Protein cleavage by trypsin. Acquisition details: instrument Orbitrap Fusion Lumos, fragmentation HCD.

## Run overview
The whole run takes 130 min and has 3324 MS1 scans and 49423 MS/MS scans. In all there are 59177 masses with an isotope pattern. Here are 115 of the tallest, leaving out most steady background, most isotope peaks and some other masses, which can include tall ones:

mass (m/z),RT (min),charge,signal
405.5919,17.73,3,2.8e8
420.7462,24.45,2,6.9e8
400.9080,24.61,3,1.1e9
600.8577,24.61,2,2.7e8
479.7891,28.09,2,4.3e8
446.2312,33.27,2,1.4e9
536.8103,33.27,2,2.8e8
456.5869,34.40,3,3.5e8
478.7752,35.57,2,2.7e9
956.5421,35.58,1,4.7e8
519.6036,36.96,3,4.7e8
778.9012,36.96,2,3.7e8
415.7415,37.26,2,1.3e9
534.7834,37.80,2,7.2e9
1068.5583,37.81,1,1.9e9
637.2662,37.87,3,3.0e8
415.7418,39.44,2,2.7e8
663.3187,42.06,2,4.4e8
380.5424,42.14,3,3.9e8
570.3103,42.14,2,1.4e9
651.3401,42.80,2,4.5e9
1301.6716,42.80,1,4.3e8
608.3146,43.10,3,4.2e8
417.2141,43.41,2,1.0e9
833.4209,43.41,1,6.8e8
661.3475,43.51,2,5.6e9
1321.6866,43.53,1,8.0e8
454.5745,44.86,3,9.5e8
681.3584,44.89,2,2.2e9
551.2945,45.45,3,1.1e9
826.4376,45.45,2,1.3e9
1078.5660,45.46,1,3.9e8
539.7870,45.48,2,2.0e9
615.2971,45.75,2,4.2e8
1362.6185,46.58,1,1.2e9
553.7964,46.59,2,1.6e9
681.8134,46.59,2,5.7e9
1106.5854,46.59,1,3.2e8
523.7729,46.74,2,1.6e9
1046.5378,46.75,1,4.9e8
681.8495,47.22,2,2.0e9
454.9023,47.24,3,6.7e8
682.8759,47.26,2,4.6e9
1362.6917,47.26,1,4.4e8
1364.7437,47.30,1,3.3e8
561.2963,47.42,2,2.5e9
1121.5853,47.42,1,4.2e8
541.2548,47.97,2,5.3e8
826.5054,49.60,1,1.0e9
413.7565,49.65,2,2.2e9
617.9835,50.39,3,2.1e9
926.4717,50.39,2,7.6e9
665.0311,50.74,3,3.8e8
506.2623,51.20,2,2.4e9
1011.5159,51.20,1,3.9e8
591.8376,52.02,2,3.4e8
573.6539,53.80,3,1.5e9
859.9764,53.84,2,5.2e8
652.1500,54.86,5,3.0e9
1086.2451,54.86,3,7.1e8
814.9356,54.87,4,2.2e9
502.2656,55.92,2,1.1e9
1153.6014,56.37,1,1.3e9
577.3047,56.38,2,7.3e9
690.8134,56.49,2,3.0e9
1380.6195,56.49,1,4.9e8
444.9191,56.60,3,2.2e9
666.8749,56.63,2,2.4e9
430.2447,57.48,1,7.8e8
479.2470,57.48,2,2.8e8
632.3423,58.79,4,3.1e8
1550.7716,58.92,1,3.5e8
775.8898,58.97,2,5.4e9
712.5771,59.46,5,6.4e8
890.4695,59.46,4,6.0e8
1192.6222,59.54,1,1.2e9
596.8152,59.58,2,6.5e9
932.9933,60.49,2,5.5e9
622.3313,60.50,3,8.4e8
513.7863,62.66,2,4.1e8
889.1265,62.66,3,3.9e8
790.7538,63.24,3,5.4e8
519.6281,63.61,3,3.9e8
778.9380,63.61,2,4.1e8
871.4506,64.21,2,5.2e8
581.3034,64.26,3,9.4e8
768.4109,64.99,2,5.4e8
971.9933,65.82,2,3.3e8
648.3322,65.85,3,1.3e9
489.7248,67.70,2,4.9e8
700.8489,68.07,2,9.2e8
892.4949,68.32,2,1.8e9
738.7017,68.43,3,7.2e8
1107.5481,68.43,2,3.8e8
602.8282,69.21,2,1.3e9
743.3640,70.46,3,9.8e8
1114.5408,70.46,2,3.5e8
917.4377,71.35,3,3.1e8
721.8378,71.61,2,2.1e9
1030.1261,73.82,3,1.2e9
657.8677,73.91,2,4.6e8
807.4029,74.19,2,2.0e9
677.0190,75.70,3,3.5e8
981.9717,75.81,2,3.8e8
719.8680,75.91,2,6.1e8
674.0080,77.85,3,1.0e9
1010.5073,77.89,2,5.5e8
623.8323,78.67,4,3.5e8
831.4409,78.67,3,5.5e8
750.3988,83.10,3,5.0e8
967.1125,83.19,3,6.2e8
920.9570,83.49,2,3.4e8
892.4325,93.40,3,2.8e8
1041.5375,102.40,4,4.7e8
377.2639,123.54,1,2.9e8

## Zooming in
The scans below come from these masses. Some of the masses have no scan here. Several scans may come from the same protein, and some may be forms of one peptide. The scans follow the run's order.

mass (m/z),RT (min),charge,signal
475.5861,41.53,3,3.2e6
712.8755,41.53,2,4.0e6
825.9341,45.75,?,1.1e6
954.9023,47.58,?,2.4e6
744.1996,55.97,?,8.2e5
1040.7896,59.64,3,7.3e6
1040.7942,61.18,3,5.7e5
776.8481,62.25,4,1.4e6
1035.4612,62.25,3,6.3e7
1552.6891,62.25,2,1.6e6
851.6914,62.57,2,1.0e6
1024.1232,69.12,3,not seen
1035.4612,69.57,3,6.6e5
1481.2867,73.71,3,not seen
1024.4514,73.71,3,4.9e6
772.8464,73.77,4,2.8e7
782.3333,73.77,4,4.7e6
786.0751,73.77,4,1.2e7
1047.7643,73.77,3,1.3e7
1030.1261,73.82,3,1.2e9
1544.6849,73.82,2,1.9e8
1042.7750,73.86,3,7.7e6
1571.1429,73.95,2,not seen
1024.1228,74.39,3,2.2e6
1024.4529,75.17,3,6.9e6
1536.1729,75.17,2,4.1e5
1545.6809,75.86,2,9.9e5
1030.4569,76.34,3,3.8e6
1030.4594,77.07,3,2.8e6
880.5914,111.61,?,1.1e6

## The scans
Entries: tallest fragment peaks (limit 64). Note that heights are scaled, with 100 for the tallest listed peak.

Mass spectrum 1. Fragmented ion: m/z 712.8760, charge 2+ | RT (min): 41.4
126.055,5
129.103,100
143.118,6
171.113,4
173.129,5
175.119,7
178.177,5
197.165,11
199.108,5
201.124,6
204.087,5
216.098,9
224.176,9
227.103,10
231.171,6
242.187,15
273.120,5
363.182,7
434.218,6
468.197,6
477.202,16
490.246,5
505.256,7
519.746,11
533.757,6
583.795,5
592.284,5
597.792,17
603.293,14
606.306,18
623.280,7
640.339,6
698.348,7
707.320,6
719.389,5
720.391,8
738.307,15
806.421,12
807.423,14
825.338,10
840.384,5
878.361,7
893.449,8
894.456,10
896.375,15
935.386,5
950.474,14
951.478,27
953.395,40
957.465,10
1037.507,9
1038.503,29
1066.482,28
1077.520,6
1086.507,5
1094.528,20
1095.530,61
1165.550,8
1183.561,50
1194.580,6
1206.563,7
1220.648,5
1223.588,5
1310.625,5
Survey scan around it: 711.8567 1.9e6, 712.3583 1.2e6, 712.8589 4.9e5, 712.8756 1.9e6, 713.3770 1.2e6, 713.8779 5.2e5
Best candidate: KLPETGTHDSAGLV
Posterior probability: 0.99
Explained peaks:
1183.561 → y12
597.792 → b12^2
242.187 → b2
957.465 → y10
224.176 → b2-H2O
1165.550 → y12-H2O
698.348 → y7
1194.580 → b12
533.757 → b10^2
231.171 → y2
490.246 → b9^2
592.284 → y12^2
1086.507 → y11

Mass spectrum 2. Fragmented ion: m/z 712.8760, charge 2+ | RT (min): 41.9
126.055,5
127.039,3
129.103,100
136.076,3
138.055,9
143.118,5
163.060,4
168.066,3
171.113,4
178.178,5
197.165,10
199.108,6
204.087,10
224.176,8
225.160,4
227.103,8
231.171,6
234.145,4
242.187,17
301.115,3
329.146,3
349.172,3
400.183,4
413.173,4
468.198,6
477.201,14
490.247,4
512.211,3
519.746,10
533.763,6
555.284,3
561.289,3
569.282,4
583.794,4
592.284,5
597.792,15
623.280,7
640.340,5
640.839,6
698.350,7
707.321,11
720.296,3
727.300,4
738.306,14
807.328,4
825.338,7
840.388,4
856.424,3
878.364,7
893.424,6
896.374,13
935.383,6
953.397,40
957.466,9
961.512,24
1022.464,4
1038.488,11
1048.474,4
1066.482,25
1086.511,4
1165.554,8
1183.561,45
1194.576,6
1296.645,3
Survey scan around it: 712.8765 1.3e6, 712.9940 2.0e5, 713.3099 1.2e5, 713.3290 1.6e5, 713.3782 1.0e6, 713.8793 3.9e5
Same precursor as scan 1 and at about the same time. Shared peaks include that scan's b12, b12^2, y2, y7, y10, y11, y12 and y12^2.
Best candidate: KLPETGTHDSAGLV
Posterior probability: 0.99
Explained peaks:
1183.561 → y12
242.187 → b2
597.792 → b12^2
957.466 → y10
224.176 → b2-H2O
1165.554 → y12-H2O
623.280 → int(PETGTH)
698.350 → y7
533.763 → b10^2
231.171 → y2
1194.576 → b12
592.284 → y12^2
1086.511 → y11
490.247 → b9^2
225.160 → b2-NH3
569.282 → b11^2
561.289 → y6
1296.645 → y13
856.424 → y9

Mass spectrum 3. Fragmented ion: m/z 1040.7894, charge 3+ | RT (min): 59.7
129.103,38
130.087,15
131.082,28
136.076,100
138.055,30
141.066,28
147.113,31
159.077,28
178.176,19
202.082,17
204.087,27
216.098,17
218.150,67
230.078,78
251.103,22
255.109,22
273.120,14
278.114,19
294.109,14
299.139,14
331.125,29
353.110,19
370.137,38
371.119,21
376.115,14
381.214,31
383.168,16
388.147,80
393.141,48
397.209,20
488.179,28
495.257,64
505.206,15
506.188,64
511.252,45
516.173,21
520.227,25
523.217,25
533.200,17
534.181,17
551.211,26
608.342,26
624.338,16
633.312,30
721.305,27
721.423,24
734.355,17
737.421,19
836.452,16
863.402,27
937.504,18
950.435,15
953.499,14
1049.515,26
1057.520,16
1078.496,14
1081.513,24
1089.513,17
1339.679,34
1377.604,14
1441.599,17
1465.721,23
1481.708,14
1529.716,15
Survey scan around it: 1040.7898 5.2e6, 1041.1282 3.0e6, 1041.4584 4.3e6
Best candidate: GTNDYYNDPNGNHLTESQM[Dioxidation]TDLINYAK
Posterior probability: 0.85
Explained peaks:
136.076 → imm(Y)
388.147 → b4
230.078 → int(ND)
218.150 → y2
495.257 → y4
393.141 → int(NDY)
370.137 → b4-H2O
129.103 → y1-H2O
381.214 → y3
147.113 → y1
633.312 → int(PNGNHL)
331.125 → int(TND)
159.077 → b2
141.066 → b2-H2O
131.082 → a2
551.211 → b5
608.342 → y5
523.217 → a5
520.227 → int(PNGNH)
721.423 → y6
255.109 → b3-H2O
371.119 → b4-NH3
278.114 → int(YN)
937.504 → y8
1089.513 → y19^2
202.082 → int(ND-CO)
533.200 → b5-H2O
534.181 → b5-NH3
216.098 → int(TN)
383.168 → int(PNGN)
836.452 → y7
130.087 → y1-NH3
273.120 → b3

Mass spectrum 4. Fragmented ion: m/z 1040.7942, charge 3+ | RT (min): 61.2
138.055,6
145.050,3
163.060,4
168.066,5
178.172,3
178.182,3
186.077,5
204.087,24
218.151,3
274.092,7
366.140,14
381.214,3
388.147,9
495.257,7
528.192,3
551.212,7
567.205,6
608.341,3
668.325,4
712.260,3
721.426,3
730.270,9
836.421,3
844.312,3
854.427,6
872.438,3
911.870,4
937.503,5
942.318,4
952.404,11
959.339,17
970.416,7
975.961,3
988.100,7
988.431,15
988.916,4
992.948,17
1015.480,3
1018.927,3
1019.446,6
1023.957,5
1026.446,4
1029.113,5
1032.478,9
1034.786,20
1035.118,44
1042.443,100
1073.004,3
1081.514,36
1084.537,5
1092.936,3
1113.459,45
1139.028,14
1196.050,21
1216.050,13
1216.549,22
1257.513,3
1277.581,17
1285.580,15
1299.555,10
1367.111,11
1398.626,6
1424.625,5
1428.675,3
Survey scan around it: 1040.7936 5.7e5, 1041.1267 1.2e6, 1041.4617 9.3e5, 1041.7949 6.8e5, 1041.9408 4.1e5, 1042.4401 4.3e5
Best candidate: unassigned

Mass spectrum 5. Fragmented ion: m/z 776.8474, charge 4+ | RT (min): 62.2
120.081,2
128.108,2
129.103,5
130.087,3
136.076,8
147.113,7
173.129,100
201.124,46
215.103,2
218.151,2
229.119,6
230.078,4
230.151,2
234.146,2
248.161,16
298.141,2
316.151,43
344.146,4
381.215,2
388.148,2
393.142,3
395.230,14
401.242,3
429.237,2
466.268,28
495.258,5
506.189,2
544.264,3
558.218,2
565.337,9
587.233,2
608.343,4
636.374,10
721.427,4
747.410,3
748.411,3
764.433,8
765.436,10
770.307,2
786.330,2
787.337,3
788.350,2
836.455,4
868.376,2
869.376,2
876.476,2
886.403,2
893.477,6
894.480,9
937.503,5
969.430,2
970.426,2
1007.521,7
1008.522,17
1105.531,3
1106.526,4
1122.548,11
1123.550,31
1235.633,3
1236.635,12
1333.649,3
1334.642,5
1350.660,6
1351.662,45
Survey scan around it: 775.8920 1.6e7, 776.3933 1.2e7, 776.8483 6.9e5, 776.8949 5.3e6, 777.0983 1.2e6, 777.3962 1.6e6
Against scan 3, this peptide measures about 15.99 Da lighter. Recurring here: that scan's y1, y2, y3, y4, y5, y6, y7 and y8.
Best candidate: GTNDYYNDPNGNHLTESQM[Oxidation]TDLINYAK
Posterior probability: 0.90
Explained peaks:
201.124 → y2-NH3
136.076 → imm(Y)
147.113 → y1
129.103 → y1-H2O
495.258 → y4
937.503 → y8
608.343 → y5
836.455 → y7
721.427 → y6
130.087 → y1-NH3
388.148 → b4
381.215 → y3
218.151 → y2
Likely co-fragmented peptide: TVDLDNEQAVAFTK, charge 2, m/z 775.89; its peaks: y2 248.161, b3 316.151, y3 395.230, b4 429.237, y4 466.268, b5 544.264, y5 565.337, y6 636.374, y7 764.433, y8 893.477, y9 1007.521, y10 1122.548, y11 1235.633, y12 1350.660

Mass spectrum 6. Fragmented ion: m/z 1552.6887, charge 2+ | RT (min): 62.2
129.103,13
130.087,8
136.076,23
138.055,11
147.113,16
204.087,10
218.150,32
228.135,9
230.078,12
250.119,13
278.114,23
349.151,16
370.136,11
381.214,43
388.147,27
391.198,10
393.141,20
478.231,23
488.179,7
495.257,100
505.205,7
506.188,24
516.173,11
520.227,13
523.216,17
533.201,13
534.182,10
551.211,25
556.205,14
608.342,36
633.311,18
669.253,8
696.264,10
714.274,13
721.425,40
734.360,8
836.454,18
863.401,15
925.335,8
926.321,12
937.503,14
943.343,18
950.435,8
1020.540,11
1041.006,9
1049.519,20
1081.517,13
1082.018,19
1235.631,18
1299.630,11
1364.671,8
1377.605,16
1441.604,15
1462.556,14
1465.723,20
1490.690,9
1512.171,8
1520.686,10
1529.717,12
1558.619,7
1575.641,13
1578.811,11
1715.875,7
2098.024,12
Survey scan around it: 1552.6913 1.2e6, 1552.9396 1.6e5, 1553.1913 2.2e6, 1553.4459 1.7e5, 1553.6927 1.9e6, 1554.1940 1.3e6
Same neutral mass as scan 5, at another charge and at about the same time. Shared peaks include that scan's y1, y2, y3, y4, y5, y6, y7 and y8.
Best candidate: GTNDYYNDPNGNHLTESQM[Oxidation]TDLINYAK
Posterior probability: 0.99
Explained peaks:
495.257 → y4
381.214 → y3
721.425 → y6
608.342 → y5
218.150 → y2
388.147 → b4
551.211 → b5
136.076 → imm(Y)
478.231 → y4-NH3
278.114 → int(YN)
1465.723 → y13-CH4SO
1049.519 → y19-CH4SO^2
393.141 → int(NDY)
1082.018 → y19^2 13C
836.454 → y7
943.343 → b8
1235.631 → y11-CH4SO
633.311 → int(PNGNHL)
523.216 → a5
147.113 → y1
349.151 → int(NYA)
937.503 → y8
1462.556 → b13
556.205 → int(NDYY)
129.103 → y1-H2O
1081.517 → y19^2
250.119 → int(YN-CO)
520.227 → int(PNGNH)
1575.641 → b14
714.274 → b6
533.201 → b5-H2O
926.321 → b8-NH3
230.078 → int(ND)
2098.024 → y19-CH4SO
1529.717 → y13
1020.540 → y9-CH4SO
1578.811 → y14-CH4SO
1299.630 → y11
370.136 → b4-H2O
391.198 → int(INY)
1520.686 → precursor-CH4SO^2
534.182 → b5-NH3
696.264 → b6-H2O
228.135 → int(IN)
925.335 → b8-H2O
1364.671 → y12-CH4SO
130.087 → y1-NH3
1558.619 → b14-NH3

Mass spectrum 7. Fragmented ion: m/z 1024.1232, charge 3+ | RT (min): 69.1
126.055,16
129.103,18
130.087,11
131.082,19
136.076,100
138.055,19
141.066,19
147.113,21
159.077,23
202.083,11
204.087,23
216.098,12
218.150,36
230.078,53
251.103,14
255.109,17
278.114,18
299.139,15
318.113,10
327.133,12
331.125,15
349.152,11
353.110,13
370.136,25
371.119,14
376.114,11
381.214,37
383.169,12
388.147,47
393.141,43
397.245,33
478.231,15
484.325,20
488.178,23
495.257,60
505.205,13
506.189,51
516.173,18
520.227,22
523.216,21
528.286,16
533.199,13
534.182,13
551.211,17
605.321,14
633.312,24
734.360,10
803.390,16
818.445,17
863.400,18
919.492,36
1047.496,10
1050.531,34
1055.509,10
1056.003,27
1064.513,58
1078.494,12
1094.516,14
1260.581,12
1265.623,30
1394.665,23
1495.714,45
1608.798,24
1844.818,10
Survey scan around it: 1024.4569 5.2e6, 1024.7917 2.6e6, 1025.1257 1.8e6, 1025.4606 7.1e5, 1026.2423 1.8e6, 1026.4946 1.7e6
Compared with scan 5, this peptide measures about 34.01 Da lighter. Shared peaks include scan 5's b4, y1, y2, y3 and y4.
Best candidate: GTNDYYNDPNGNHLTESQMTD[Dehydrated]LINYAK
Posterior probability: 0.85
Explained peaks:
136.076 → imm(Y)
495.257 → y4
1064.513 → y19^2
230.078 → int(ND)
388.147 → b4
1495.714 → y13
393.141 → int(NDY)
381.214 → y3
919.492 → y8
218.150 → y2
1050.531 → y9
1265.623 → y11
1056.003 → y19-NH3^2
370.136 → b4-H2O
633.312 → y11^2
1608.798 → y14
1394.665 → y12
159.077 → b2
520.227 → int(PNGNH)
523.216 → a5
147.113 → y1
131.082 → a2
141.066 → b2-H2O
278.114 → int(YN)
129.103 → y1-H2O
551.211 → b5
255.109 → b3-H2O
818.445 → y7
331.125 → int(TND)
478.231 → y4-NH3
299.139 → int(YY-CO)
371.119 → b4-NH3
533.199 → b5-H2O
534.182 → b5-NH3
327.133 → int(YY)
383.169 → int(PNGN)
216.098 → int(TN)
1260.581 → y22^2
130.087 → y1-NH3
202.083 → int(ND-CO)
349.152 → int(NYA)
1055.509 → y19-H2O^2

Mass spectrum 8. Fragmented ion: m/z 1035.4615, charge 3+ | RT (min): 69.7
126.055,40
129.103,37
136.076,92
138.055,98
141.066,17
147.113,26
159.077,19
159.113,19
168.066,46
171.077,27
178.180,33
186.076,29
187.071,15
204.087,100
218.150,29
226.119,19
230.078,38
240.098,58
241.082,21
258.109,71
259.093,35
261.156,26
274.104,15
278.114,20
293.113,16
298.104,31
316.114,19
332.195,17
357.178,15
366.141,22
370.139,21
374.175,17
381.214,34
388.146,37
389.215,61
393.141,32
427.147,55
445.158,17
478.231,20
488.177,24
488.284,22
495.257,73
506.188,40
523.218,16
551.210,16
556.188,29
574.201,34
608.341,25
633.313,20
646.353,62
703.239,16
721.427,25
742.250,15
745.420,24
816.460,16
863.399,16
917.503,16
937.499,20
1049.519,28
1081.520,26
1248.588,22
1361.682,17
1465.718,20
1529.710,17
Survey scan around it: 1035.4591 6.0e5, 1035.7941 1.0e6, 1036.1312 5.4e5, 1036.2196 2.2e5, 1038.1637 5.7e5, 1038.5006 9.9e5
The same neutral mass as scan 6, in a different charge state, but 7 min later. Recurring here: scan 6's y2, y3, y4, y5, y6, y8, y13 and y19^2.
Best candidate: GTNDYYNDPNGNHLTESQM[Oxidation]TDLINYAK
Posterior probability: 0.90
Explained peaks:
136.076 → imm(Y)
495.257 → y4
388.146 → b4
129.103 → y1-H2O
381.214 → y3
393.141 → int(NDY)
218.150 → y2
1049.519 → y19-CH4SO^2
1081.520 → y19^2
147.113 → y1
721.427 → y6
608.341 → y5
370.139 → b4-H2O
633.313 → int(PNGNHL)
1465.718 → y13-CH4SO
937.499 → y8
478.231 → y4-NH3
159.077 → b2
141.066 → b2-H2O
1529.710 → y13
523.218 → a5
551.210 → b5

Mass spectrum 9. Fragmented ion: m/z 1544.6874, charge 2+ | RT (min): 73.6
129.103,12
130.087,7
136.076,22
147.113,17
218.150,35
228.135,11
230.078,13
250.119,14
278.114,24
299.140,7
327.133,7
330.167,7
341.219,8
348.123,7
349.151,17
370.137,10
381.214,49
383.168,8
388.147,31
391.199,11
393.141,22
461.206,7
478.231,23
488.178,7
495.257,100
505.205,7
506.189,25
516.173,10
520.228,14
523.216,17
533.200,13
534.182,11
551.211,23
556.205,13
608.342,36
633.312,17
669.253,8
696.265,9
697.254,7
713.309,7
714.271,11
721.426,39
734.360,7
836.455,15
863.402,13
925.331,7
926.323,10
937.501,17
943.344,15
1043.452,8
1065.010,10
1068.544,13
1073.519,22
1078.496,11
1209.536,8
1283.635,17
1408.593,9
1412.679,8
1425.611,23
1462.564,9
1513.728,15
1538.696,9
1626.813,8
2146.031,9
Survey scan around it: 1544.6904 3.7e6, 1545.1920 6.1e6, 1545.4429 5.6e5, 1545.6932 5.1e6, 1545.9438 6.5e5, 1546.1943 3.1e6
Against scan 5, the neutral mass is about 16.00 Da lighter. Shared peaks include that scan's y1, y2, y3, y4, y5, y6, y7 and y8.
Best candidate: GTNDYYNDPNGNHLTESQMTDLINYAK
Posterior probability: 0.99
Explained peaks:
495.257 → y4
381.214 → y3
721.426 → y6
608.342 → y5
218.150 → y2
388.147 → b4
278.114 → int(YN)
478.231 → y4-NH3
551.211 → b5
393.141 → int(NDY)
1073.519 → y19^2
136.076 → imm(Y)
147.113 → y1
523.216 → a5
633.312 → int(PNGNHL)
349.151 → int(NYA)
937.501 → y8
1283.635 → y11
836.455 → y7
1513.728 → y13
943.344 → b8
250.119 → int(YN-CO)
520.228 → int(PNGNH)
533.200 → b5-H2O
230.078 → int(ND)
556.205 → int(NDYY)
1068.544 → y9
129.103 → y1-H2O
714.271 → b6
391.199 → int(INY)
534.182 → b5-NH3
228.135 → int(IN)
370.137 → b4-H2O
1065.010 → y19-NH3^2
926.323 → b8-NH3
2146.031 → y19
1462.564 → b13
696.265 → b6-H2O
1412.679 → y12
1626.813 → y14
341.219 → int(LIN)
383.168 → int(PNGN)
327.133 → int(YY)
348.123 → int(MTD)
130.087 → y1-NH3
697.254 → b6-NH3
299.140 → int(YY-CO)
330.167 → int(TDL)
461.206 → int(MTDL)
925.331 → b8-H2O

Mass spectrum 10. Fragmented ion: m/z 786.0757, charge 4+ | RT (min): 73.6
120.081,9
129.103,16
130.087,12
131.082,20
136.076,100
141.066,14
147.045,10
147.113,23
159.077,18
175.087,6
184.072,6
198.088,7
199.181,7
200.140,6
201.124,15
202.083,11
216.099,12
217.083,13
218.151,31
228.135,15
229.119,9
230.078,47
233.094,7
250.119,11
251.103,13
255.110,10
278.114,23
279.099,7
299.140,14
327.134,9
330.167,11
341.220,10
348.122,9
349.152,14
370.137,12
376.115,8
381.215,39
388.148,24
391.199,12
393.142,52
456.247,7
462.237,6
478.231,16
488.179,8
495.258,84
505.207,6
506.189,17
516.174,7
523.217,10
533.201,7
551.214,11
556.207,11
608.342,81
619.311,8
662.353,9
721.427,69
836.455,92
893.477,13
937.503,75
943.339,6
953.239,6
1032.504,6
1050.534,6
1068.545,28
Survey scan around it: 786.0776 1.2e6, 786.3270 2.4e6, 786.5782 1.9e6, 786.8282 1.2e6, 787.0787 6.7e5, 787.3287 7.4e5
Against scan 9, this peptide measures about 52.91 Da heavier. The peaks in common include scan 9's y2, y3, y4, y5, y6, y7, y8 and y9.
Best candidate: GTNDYYNDPNGNHLTESQMTDLINYAK, carrying an iron(III) ion in place of three protons (+52.911 Da) at an undetermined site
Posterior probability: 0.90
Explained peaks:
136.076 → imm(Y)
836.455 → y7
495.258 → y4
608.342 → y5
937.503 → y8
721.427 → y6
393.142 → int(NDY)
230.078 → int(ND)
381.215 → y3
218.151 → y2
1068.545 → y9
388.148 → b4
278.114 → int(YN)
147.113 → y1
131.082 → a2
159.077 → b2
478.231 → y4-NH3
129.103 → y1-H2O
201.124 → y2-NH3
228.135 → int(IN)
141.066 → b2-H2O
299.140 → int(YY-CO)
349.152 → int(NYA)
217.083 → int(TD)
251.103 → int(DY-CO)
370.137 → b4-H2O
216.099 → int(TN)
130.087 → y1-NH3
391.199 → int(INY)
330.167 → int(TDL)
556.207 → int(NDYY)
551.214 → b5
250.119 → int(YN-CO)
202.083 → int(ND-CO)
341.220 → int(LIN)
523.217 → a5
255.110 → b3-H2O
348.122 → int(MTD)
229.119 → int(DL)
327.134 → int(YY)
456.247 → int(DLIN)
233.094 → int(MT)
198.088 → int(TN-H2O)
279.099 → int(DY)
533.201 → b5-H2O
462.237 → int(INYA)
200.140 → y2-H2O
943.339 → b8
1050.534 → y9-H2O

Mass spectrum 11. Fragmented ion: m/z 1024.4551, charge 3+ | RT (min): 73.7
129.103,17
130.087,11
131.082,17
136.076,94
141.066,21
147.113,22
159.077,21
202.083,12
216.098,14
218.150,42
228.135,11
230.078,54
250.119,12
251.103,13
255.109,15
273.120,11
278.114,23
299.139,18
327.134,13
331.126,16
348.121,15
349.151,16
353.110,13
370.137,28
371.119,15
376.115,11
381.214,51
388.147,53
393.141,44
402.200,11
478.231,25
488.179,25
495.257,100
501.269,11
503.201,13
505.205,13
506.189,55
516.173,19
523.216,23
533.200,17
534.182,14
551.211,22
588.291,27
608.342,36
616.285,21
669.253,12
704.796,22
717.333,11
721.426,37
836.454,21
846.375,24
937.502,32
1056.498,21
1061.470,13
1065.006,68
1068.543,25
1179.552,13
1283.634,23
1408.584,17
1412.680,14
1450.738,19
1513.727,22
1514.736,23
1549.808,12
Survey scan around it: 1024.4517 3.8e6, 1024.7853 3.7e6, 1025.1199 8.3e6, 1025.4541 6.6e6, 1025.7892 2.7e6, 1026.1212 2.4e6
Best candidate: GTNDYYNDPNGN[Ammonia-loss]HLTESQMTDLINYAK
Posterior probability: 0.35
Alternatives: GTNDYYNDPN[Ammonia-loss]GNHLTESQMTDLINYAK, probability 0.35
Too few site-determining ions to place the modification firmly.
Explained peaks (best match):
495.257 → y4
136.076 → imm(Y)
1065.006 → y19^2
230.078 → int(ND)
388.147 → b4
381.214 → y3
393.141 → int(NDY)
218.150 → y2
721.426 → y6
608.342 → y5
937.502 → y8
370.137 → b4-H2O
478.231 → y4-NH3
1068.543 → y9
1283.634 → y11
278.114 → int(YN)
523.216 → a5
1514.736 → y13 13C
147.113 → y1
1513.727 → y13
551.211 → b5
159.077 → b2
616.285 → int(PNGN[Ammonia-loss]HL)
1056.498 → y19-NH3^2
836.454 → y7
141.066 → b2-H2O
299.139 → int(YY-CO)
533.200 → b5-H2O
131.082 → a2
129.103 → y1-H2O
349.151 → int(NYA)
331.126 → int(TND)
348.121 → int(MTD)
255.109 → b3-H2O
371.119 → b4-NH3
1412.680 → y12
216.098 → int(TN)
534.182 → b5-NH3
503.201 → int(PNGN[Ammonia-loss]H)
327.134 → int(YY)
250.119 → int(YN-CO)
202.083 → int(ND-CO)
273.120 → b3
228.135 → int(IN)
130.087 → y1-NH3

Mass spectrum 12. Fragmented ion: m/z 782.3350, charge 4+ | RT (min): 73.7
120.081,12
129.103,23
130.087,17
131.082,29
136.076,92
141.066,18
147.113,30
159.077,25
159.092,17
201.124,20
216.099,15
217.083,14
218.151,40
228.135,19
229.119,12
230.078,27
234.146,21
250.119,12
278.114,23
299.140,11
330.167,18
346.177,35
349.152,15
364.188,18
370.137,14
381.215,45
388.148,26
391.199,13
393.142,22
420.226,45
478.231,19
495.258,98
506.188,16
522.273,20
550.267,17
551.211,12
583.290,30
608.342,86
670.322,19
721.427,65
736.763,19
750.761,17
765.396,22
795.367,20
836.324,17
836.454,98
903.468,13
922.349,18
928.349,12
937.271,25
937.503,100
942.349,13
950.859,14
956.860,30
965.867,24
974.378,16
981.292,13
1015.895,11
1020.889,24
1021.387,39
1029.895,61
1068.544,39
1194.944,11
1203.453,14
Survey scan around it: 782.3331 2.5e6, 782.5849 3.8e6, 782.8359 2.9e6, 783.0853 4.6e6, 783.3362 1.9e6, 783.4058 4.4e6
Compared with scan 9, the neutral mass is about 37.95 Da heavier. Shared peaks include scan 9's y2, y3, y4, y5, y6, y7, y8 and y9. Shifted by that mass: that scan's b8 to 981.292.
Best candidate: GTNDYYNDPNGNHLTESQMTDLINYAK with a calcium ion in place of two protons (+37.947 Da) (unlocalised)
Posterior probability: 0.90
Explained peaks:
937.503 → y8
836.454 → y7
495.258 → y4
136.076 → imm(Y)
608.342 → y5
721.427 → y6
1029.895 → b18^2
381.215 → y3
218.151 → y2
1021.387 → b18-NH3^2
1068.544 → y9
147.113 → y1
956.860 → b17-H2O^2
131.082 → a2
230.078 → int(ND)
388.148 → b4
159.077 → b2
965.867 → b17^2
1020.889 → b18-H2O^2
129.103 → y1-H2O
278.114 → int(YN)
393.142 → int(NDY)
201.124 → y2-NH3
228.135 → int(IN)
478.231 → y4-NH3
330.167 → int(TDL)
922.349 → b16^2
364.188 → y3-NH3
141.066 → b2-H2O
750.761 → b13^2
130.087 → y1-NH3
216.099 → int(TN)
349.152 → int(NYA)
217.083 → int(ES)
370.137 → b4-H2O
1203.453 → b21^2
391.199 → int(INY)
981.292 → b8
229.119 → int(DL)
250.119 → int(YN-CO)
551.211 → b5
1194.944 → b21-NH3^2

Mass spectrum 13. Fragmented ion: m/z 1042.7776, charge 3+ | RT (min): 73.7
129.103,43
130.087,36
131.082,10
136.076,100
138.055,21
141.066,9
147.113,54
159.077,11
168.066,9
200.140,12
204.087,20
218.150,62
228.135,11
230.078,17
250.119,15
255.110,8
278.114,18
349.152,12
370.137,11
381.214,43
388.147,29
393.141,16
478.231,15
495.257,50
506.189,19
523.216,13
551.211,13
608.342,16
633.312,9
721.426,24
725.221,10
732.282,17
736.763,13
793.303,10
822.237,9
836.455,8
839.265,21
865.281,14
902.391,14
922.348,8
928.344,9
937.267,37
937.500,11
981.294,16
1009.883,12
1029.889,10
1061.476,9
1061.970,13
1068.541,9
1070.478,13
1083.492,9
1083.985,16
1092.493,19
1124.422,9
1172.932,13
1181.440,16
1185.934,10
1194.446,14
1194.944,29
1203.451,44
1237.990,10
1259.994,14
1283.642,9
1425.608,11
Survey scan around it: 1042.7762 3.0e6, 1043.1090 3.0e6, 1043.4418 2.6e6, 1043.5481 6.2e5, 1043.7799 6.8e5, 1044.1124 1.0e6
Same neutral mass as scan 12, in a different charge state and at about the same time. Recurring here: scan 12's y2, y3, y4, y5, y6, y7, y8 and y9.
Best candidate: GTNDYYNDPNGNHLTESQMTDLINYAK with a calcium ion in place of two protons (+37.947 Da); the site is not settled
Posterior probability: 0.90
Explained peaks:
136.076 → imm(Y)
218.150 → y2
147.113 → y1
495.257 → y4
1203.451 → b21^2
129.103 → y1-H2O
381.214 → y3
130.087 → y1-NH3
388.147 → b4
1194.944 → b21-NH3^2
721.426 → y6
278.114 → int(YN)
230.078 → int(ND)
981.294 → b8
608.342 → y5
393.141 → int(NDY)
478.231 → y4-NH3
250.119 → int(YN-CO)
1259.994 → b22^2
1194.446 → b21-H2O^2
551.211 → b5
523.216 → a5
349.152 → int(NYA)
200.140 → y2-H2O
228.135 → int(IN)
159.077 → b2
370.137 → b4-H2O
937.500 → y8
131.082 → a2
1029.889 → b18^2
633.312 → y11-H2O^2
1283.642 → y11
141.066 → b2-H2O
1068.541 → y9
922.348 → b16^2
836.455 → y7
255.110 → b3-H2O

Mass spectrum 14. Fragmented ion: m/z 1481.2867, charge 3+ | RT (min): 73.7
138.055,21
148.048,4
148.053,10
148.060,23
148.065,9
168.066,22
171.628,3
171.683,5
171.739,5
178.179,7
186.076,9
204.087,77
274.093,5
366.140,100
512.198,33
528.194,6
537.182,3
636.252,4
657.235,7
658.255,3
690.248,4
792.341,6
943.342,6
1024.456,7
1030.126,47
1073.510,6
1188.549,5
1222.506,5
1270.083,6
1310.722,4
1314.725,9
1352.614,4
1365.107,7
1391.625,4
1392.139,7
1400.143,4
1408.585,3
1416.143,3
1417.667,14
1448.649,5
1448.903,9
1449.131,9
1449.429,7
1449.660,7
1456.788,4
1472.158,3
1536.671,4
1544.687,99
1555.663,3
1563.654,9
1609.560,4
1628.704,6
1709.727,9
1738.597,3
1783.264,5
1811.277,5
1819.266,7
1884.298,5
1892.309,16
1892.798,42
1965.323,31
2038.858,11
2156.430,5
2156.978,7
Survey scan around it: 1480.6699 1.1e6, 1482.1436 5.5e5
Best candidate: unidentified

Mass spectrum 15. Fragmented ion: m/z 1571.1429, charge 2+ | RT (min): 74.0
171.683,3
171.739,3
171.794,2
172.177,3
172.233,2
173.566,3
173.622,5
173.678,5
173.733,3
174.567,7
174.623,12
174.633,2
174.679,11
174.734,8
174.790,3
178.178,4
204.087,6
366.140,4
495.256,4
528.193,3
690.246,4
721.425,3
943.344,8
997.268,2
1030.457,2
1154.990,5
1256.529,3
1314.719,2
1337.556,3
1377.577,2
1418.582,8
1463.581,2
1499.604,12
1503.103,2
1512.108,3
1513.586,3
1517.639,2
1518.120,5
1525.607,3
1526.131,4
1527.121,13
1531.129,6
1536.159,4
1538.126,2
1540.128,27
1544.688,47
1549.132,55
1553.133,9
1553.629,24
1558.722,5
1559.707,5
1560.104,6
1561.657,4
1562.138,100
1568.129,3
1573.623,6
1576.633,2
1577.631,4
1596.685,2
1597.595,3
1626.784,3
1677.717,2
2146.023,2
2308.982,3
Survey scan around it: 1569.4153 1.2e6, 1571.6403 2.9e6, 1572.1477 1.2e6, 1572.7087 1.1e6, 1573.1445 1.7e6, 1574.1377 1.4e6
Best candidate: GTNDYYNDPNGNHLTESQMTDLINYAK, carrying an iron(III) ion in place of three protons (+52.911 Da) at an undetermined site
Posterior probability: 0.40
Explained peaks:
1562.138 → precursor-H2O^2
943.344 → b8
495.256 → y4
721.425 → y6
1377.577 → y23^2

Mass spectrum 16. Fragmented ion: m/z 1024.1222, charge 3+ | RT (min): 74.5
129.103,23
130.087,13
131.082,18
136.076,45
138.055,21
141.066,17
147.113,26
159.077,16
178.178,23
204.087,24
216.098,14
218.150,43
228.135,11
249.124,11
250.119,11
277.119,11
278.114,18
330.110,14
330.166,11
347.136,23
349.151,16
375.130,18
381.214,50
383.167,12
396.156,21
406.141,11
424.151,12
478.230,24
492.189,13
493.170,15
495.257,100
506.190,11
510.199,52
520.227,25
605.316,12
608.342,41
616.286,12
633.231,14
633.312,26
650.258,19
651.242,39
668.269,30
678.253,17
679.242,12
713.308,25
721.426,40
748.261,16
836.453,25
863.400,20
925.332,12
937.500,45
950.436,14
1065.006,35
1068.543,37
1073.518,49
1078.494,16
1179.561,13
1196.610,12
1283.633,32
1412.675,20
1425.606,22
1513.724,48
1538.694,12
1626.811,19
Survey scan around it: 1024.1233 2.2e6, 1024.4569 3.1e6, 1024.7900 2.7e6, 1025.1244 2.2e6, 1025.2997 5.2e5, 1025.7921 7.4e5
The same precursor as scan 7, but 5 min later. A modification may sit on another residue here, which would move the fragments between the two sites. The peaks in common include scan 7's b2, y1, y2, y3 and y4.
Best candidate: GTND[Dehydrated]YYNDPNGNHLTESQMTDLINYAK
Posterior probability: 0.70
Alternatives: GTNDYYND[Dehydrated]PNGNHLTESQMTDLINYAK, probability 0.10; GT[Dehydrated]NDYYNDPNGNHLTESQMTDLINYAK, probability 0.05
Too few site-determining ions to place the modification firmly.
Explained peaks (best match):
495.257 → y4
381.214 → y3
1073.518 → y19^2
1513.724 → y13
937.500 → y8
136.076 → imm(Y)
218.150 → y2
608.342 → y5
721.426 → y6
1068.543 → y9
1065.006 → y19-NH3^2
1283.633 → y11
147.113 → y1
633.312 → y11-H2O^2
836.453 → y7
520.227 → int(PNGNH)
478.230 → y4-NH3
129.103 → y1-H2O
1412.675 → y12
1626.811 → y14
278.114 → int(YN)
375.130 → int(ND[Dehydrated]Y)
131.082 → a2
678.253 → b6-H2O
141.066 → b2-H2O
349.151 → int(NYA)
159.077 → b2
216.098 → int(TN)
130.087 → y1-NH3
679.242 → b6-NH3
1196.610 → y10
424.151 → int(D[Dehydrated]YY)
925.332 → b8
383.167 → int(PNGN)
228.135 → int(IN)
250.119 → int(YN-CO)
330.166 → int(TDL)

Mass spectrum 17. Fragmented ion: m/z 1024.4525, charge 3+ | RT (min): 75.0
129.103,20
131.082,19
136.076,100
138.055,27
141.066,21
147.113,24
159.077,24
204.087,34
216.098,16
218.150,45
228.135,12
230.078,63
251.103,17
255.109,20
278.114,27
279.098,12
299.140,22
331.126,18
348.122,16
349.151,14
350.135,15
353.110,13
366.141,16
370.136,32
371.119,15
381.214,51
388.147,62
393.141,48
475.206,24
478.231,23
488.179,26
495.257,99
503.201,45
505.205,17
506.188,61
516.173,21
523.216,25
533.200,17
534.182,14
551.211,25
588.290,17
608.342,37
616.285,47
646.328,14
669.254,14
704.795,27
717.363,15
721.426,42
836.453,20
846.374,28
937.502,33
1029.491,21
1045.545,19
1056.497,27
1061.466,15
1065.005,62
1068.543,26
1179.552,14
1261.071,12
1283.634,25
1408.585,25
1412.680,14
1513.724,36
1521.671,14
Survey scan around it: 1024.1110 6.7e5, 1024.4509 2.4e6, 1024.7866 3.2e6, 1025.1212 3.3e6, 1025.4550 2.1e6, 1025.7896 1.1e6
Best candidate: GTNDYYNDPNGN[Ammonia-loss]HLTESQMTDLINYAK
Posterior probability: 0.35
Alternatives: GTNDYYNDPN[Ammonia-loss]GNHLTESQMTDLINYAK, probability 0.35
Too few site-determining ions to place the modification firmly.
Explained peaks (best match):
136.076 → imm(Y)
495.257 → y4
230.078 → int(ND)
1065.005 → y19^2
388.147 → b4
381.214 → y3
393.141 → int(NDY)
616.285 → int(PNGN[Ammonia-loss]HL)
503.201 → int(PNGN[Ammonia-loss]H)
218.150 → y2
721.426 → y6
608.342 → y5
1513.724 → y13
937.502 → y8
370.136 → b4-H2O
1056.497 → y19-NH3^2
278.114 → int(YN)
1068.543 → y9
551.211 → b5
1283.634 → y11
523.216 → a5
147.113 → y1
159.077 → b2
478.231 → y4-NH3
141.066 → b2-H2O
836.453 → y7
129.103 → y1-H2O
255.109 → b3-H2O
131.082 → a2
331.126 → int(TND)
533.200 → b5-H2O
251.103 → int(DY-CO)
348.122 → int(MTD)
366.141 → int(PNGN[Ammonia-loss])
216.098 → int(TN)
371.119 → b4-NH3
349.151 → int(NYA)
534.182 → b5-NH3
1412.680 → y12
279.098 → int(DY)
228.135 → int(IN)
1261.071 → y22^2

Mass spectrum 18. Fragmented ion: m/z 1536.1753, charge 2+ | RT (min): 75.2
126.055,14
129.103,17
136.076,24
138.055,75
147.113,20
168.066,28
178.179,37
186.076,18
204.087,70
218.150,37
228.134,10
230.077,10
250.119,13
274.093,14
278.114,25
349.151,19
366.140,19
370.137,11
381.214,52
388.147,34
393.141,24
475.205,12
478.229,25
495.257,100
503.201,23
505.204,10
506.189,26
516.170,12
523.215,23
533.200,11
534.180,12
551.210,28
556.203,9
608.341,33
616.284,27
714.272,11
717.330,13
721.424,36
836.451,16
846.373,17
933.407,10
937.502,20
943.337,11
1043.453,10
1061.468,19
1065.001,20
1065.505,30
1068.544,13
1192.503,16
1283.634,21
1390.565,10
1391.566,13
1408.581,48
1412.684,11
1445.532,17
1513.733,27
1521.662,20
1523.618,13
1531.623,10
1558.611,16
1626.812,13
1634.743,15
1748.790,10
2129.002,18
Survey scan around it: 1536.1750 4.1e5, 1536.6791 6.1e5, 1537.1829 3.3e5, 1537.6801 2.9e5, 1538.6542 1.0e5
Best candidate: GTNDYYNDPNGN[Ammonia-loss]HLTESQMTDLINYAK
Posterior probability: 0.35
Alternatives: GTNDYYNDPN[Ammonia-loss]GNHLTESQMTDLINYAK, probability 0.35
Too few site-determining ions to place the modification firmly.
Explained peaks (best match):
495.257 → y4
381.214 → y3
218.150 → y2
721.424 → y6
388.147 → b4
608.341 → y5
1065.505 → y19^2 13C
551.210 → b5
616.284 → int(PNGN[Ammonia-loss]HL)
1513.733 → y13
278.114 → int(YN)
478.229 → y4-NH3
136.076 → imm(Y)
393.141 → int(NDY)
523.215 → a5
503.201 → int(PNGN[Ammonia-loss]H)
1283.634 → y11
1065.001 → y19^2
147.113 → y1
937.502 → y8
349.151 → int(NYA)
366.140 → int(PNGN[Ammonia-loss])
2129.002 → y19
129.103 → y1-H2O
1445.532 → b13
1558.611 → b14
836.451 → y7
1626.812 → y14
1068.544 → y9
250.119 → int(YN-CO)
534.180 → b5-NH3
533.200 → b5-H2O
1412.684 → y12
370.137 → b4-H2O
943.337 → b8
714.272 → b6
228.134 → int(IN)
230.077 → int(ND)
556.203 → int(NDYY)

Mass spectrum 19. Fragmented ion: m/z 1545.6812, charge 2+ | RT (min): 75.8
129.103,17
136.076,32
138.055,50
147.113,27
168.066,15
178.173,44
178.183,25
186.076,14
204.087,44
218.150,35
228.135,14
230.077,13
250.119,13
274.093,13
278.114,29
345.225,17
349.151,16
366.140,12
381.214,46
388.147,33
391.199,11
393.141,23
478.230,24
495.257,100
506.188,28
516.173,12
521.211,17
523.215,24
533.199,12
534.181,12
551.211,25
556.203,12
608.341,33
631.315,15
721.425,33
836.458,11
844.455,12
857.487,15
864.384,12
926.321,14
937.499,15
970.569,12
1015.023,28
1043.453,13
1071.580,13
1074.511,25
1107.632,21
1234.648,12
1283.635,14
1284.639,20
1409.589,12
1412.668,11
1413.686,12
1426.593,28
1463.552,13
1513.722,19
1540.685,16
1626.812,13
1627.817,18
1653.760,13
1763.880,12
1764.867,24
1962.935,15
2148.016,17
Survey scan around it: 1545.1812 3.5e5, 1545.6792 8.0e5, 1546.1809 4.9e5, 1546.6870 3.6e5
Best candidate: GTNDYYNDPN[Deamidated]GNHLTESQMTDLINYAK selected as M+1
Posterior probability: 0.50
Alternatives: GTNDYYNDPNGN[Deamidated]HLTESQMTDLINYAK selected as M+1, probability 0.15; GTNDYYNDPN[Deamidated]GN[Deamidated]HLTESQMTDLINYAK, probability 0.15
The 1 Da shift has two readings: isotope or deamidation.
Explained peaks (best match):
495.257 → y4
381.214 → y3
218.150 → y2
721.425 → y6
608.341 → y5
388.147 → b4
136.076 → imm(Y)
147.113 → y1
551.211 → b5
523.215 → a5
478.230 → y4-NH3
393.141 → int(NDY)
1284.639 → y11 13C
1513.722 → y13
1627.817 → y14 13C
129.103 → y1-H2O
521.211 → int(PN[Deamidated]GNH)
349.151 → int(NYA)
937.499 → y8
1283.635 → y11
926.321 → b8-NH3
1626.812 → y14
1463.552 → b13
556.203 → int(NDYY)
1763.880 → y15
534.181 → b5-NH3
533.199 → b5-H2O
391.199 → int(INY)
836.458 → y7
1412.668 → y12

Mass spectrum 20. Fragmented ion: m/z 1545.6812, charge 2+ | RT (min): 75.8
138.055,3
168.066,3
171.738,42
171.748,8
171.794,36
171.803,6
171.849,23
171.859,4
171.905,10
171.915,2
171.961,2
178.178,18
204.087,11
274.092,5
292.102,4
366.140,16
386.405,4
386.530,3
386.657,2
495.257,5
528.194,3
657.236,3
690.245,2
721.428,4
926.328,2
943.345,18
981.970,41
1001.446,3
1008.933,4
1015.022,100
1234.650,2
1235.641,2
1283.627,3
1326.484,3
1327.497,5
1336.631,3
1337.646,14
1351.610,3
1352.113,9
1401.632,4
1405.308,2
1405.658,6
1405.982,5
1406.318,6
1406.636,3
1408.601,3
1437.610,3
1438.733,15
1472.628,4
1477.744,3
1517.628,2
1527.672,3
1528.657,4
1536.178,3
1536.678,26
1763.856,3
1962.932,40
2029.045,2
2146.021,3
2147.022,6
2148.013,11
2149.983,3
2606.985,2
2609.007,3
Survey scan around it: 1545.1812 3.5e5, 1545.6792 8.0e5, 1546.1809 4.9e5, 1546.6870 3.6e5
Best candidate: GTNDYYNDPN[Deamidated]GNHLTESQMTDLINYAK selected as M+1
Posterior probability: 0.20
Alternatives: GTNDYYNDPNGN[Deamidated]HLTESQMTDLINYAK selected as M+1, probability 0.10
Explained peaks (best match):
1536.678 → precursor-NH3^2
943.345 → b8
2148.013 → y19 13C
1352.113 → y23^2 13C
2147.022 → y19
495.257 → y4
1327.497 → b12 13C
721.428 → y6
1326.484 → b12
1763.856 → y15
1351.610 → y23^2
1536.178 → precursor-H2O^2
1283.627 → y11
926.328 → b8-NH3

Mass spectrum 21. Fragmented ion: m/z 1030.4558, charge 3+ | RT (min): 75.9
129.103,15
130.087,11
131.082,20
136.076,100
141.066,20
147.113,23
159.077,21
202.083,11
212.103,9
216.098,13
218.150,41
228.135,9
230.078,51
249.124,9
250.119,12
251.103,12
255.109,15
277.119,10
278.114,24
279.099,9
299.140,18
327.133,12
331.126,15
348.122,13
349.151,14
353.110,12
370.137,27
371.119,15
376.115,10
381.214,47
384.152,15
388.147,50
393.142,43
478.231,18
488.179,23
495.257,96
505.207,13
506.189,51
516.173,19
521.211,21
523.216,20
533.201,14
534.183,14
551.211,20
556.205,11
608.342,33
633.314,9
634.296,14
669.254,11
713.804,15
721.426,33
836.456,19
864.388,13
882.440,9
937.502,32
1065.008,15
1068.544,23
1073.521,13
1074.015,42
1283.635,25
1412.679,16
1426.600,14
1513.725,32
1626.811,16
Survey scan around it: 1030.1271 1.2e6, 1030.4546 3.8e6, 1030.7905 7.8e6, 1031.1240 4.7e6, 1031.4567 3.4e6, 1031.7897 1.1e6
Compared with scan 9, the neutral mass is about 0.99 Da heavier. The peaks in common include that scan's y6, y7, y8, y9, y11, y12, y13 and y14. Shifted by that mass, divided by the ion's charge: scan 9's y19^2 to 1074.015.
Best candidate: GTNDYYNDPN[Deamidated]GNHLTESQMTDLINYAK
Posterior probability: 0.75
Alternatives: GTNDYYNDPNGN[Deamidated]HLTESQMTDLINYAK, probability 0.15; GTNDYYN[Deamidated]DPNGNHLTESQMTDLINYAK, probability 0.05
Too few site-determining ions to place the modification firmly.
Explained peaks (best match):
136.076 → imm(Y)
495.257 → y4
230.078 → int(ND)
388.147 → b4
381.214 → y3
393.142 → int(NDY)
1074.015 → y19^2
218.150 → y2
721.426 → y6
608.342 → y5
937.502 → y8
1513.725 → y13
370.137 → b4-H2O
1283.635 → y11
278.114 → int(YN)
1068.544 → y9
147.113 → y1
159.077 → b2
521.211 → int(PN[Deamidated]GNH)
523.216 → a5
131.082 → a2
551.211 → b5
141.066 → b2-H2O
836.456 → y7
478.231 → y4-NH3
299.140 → int(YY-CO)
1626.811 → y14
1412.679 → y12
129.103 → y1-H2O
331.126 → int(TND)
255.109 → b3-H2O
1065.008 → y19-H2O^2
384.152 → int(PN[Deamidated]GN)
371.119 → b4-NH3
349.151 → int(NYA)
534.183 → b5-NH3
634.296 → int(PN[Deamidated]GNHL)
533.201 → b5-H2O
348.122 → int(MTD)
216.098 → int(TN)
251.103 → int(DY-CO)
250.119 → int(YN-CO)
327.133 → int(YY)
130.087 → y1-NH3
556.205 → int(NDYY)
202.083 → int(ND-CO)
228.135 → int(IN)
633.314 → y11-H2O^2
882.440 → y15^2
279.099 → int(DY)

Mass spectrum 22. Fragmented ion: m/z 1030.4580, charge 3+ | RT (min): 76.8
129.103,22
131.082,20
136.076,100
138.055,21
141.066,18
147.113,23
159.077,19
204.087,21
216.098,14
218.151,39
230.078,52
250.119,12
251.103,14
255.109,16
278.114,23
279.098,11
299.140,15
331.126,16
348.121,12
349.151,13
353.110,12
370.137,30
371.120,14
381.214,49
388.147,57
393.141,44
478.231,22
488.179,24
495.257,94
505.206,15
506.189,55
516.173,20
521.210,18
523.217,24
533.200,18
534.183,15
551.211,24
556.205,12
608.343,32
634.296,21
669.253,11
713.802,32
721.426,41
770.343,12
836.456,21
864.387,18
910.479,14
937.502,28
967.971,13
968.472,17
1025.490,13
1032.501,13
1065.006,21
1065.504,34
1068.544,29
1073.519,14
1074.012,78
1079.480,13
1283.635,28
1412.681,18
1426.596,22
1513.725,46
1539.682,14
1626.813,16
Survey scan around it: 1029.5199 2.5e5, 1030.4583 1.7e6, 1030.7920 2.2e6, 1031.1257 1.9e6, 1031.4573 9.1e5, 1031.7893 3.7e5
Relative to scan 9, the neutral mass is about 0.99 Da heavier. Shared peaks include that scan's y6, y7, y8, y9, y11, y12, y13 and y14. Moved by the same mass, divided by the ion's charge: scan 9's y19^2 to 1074.012.
Best candidate: GTNDYYNDPN[Deamidated]GNHLTESQMTDLINYAK
Posterior probability: 0.95
Explained peaks:
136.076 → imm(Y)
495.257 → y4
1074.012 → y19^2
388.147 → b4
230.078 → int(ND)
381.214 → y3
1513.725 → y13
393.141 → int(NDY)
721.426 → y6
218.151 → y2
1065.504 → y19-NH3^2
608.343 → y5
370.137 → b4-H2O
1068.544 → y9
937.502 → y8
1283.635 → y11
551.211 → b5
523.217 → a5
278.114 → int(YN)
147.113 → y1
129.103 → y1-H2O
478.231 → y4-NH3
836.456 → y7
1065.006 → y19-H2O^2
634.296 → int(PN[Deamidated]GNHL)
131.082 → a2
159.077 → b2
533.200 → b5-H2O
141.066 → b2-H2O
1412.681 → y12
521.210 → int(PN[Deamidated]GNH)
968.472 → y17^2 13C
255.109 → b3-H2O
331.126 → int(TND)
1626.813 → y14
534.183 → b5-NH3
251.103 → int(DY-CO)
371.120 → b4-NH3
216.098 → int(TN)
1025.490 → y18^2
349.151 → int(NYA)
967.971 → y17^2
250.119 → int(YN-CO)
556.205 → int(NDYY)
348.121 → int(MTD)
279.098 → int(DY)

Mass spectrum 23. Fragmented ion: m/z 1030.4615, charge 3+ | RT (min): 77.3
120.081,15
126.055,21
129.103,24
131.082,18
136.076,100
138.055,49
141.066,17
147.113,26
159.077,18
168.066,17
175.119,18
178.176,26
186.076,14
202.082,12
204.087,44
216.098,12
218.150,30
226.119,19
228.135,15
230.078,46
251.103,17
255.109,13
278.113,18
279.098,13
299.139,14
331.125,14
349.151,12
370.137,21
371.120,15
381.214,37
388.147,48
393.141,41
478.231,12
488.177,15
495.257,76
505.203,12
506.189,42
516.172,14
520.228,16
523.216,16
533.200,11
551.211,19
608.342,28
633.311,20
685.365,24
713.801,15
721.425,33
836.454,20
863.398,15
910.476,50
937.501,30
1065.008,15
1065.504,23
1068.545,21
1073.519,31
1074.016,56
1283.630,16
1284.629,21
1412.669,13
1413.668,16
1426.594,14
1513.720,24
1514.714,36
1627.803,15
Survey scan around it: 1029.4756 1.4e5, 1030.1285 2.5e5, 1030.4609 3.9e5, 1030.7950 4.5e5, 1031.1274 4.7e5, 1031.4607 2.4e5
Best candidate: GTNDYYNDPNGNHLTESQMTDLINYAK selected as M+1
Posterior probability: 0.45
Alternatives: GTNDYYNDPN[Deamidated]GNHLTESQMTDLINYAK, probability 0.20; GTNDYYNDPNGNHLTESQ[Deamidated]MTDLINYAK, probability 0.10; GTNDYYNDPNGN[Deamidated]HLTESQMTDLINYAK, probability 0.05
Explained peaks (best match):
136.076 → imm(Y)
495.257 → y4
1074.016 → y19^2 13C
388.147 → b4
230.078 → int(ND)
393.141 → int(NDY)
381.214 → y3
1514.714 → y13 13C
721.425 → y6
1073.519 → y19^2
937.501 → y8
218.150 → y2
608.342 → y5
147.113 → y1
129.103 → y1-H2O
1513.720 → y13
1065.504 → y19-NH3^2 13C
1068.545 → y9
370.137 → b4-H2O
1284.629 → y11 13C
633.311 → y11-H2O^2
836.454 → y7
551.211 → b5
159.077 → b2
131.082 → a2
278.113 → int(YN)
141.066 → b2-H2O
251.103 → int(DY-CO)
523.216 → a5
1283.630 → y11
1413.668 → y12 13C
520.228 → int(PNGNH)
1065.008 → y19-NH3^2
228.135 → int(IN)
371.120 → b4-NH3
331.125 → int(TND)
279.098 → int(DY)
255.109 → b3-H2O
1412.669 → y12
478.231 → y4-NH3
216.098 → int(TN)
349.151 → int(NYA)
202.082 → int(ND-CO)
533.200 → b5-H2O

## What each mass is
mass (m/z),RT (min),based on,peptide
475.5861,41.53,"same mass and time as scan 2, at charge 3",KLPETGTHDSAGLV
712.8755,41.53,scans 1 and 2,KLPETGTHDSAGLV
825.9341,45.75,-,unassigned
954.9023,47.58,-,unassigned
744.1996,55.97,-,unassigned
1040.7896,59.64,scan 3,GTNDYYNDPNGNHLTESQM[Dioxidation]TDLINYAK
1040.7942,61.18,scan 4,unassigned
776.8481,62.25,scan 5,GTNDYYNDPNGNHLTESQM[Oxidation]TDLINYAK
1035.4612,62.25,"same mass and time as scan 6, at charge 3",GTNDYYNDPNGNHLTESQM[Oxidation]TDLINYAK
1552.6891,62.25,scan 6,GTNDYYNDPNGNHLTESQM[Oxidation]TDLINYAK
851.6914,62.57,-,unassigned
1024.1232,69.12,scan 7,GTNDYYNDPNGNHLTESQMTD[Dehydrated]LINYAK
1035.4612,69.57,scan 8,GTNDYYNDPNGNHLTESQM[Oxidation]TDLINYAK
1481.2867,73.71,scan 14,unassigned
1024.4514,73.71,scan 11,GTNDYYNDPNGN[Ammonia-loss]HLTESQMTDLINYAK (only a guess)
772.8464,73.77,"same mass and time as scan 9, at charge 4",GTNDYYNDPNGNHLTESQMTDLINYAK
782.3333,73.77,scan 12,GTNDYYNDPNGNHLTESQMTDLINYAK with a calcium ion in place of two protons (+37.947 Da); the site is not settled
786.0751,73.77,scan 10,GTNDYYNDPNGNHLTESQMTDLINYAK + an iron(III) ion in place of three protons (+52.911 Da) (site open)
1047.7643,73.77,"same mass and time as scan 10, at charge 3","GTNDYYNDPNGNHLTESQMTDLINYAK, carrying an iron(III) ion in place of three protons (+52.911 Da) at an undetermined site"
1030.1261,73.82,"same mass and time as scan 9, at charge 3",GTNDYYNDPNGNHLTESQMTDLINYAK
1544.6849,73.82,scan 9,GTNDYYNDPNGNHLTESQMTDLINYAK
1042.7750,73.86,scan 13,GTNDYYNDPNGNHLTESQMTDLINYAK + a calcium ion in place of two protons (+37.947 Da) (site open)
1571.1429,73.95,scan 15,GTNDYYNDPNGNHLTESQMTDLINYAK with an iron(III) ion in place of three protons (+52.911 Da) (unlocalised) (only a guess)
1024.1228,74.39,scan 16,GTND[Dehydrated]YYNDPNGNHLTESQMTDLINYAK (site uncertain)
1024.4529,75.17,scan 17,GTNDYYNDPNGN[Ammonia-loss]HLTESQMTDLINYAK (only a guess)
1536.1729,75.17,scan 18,GTNDYYNDPNGN[Ammonia-loss]HLTESQMTDLINYAK (only a guess)
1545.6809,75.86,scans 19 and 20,GTNDYYNDPN[Deamidated]GNHLTESQMTDLINYAK selected as M+1 (uncertain)
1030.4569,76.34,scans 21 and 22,GTNDYYNDPN[Deamidated]GNHLTESQMTDLINYAK
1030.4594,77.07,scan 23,GTNDYYNDPNGNHLTESQMTDLINYAK selected as M+1 (modification uncertain)
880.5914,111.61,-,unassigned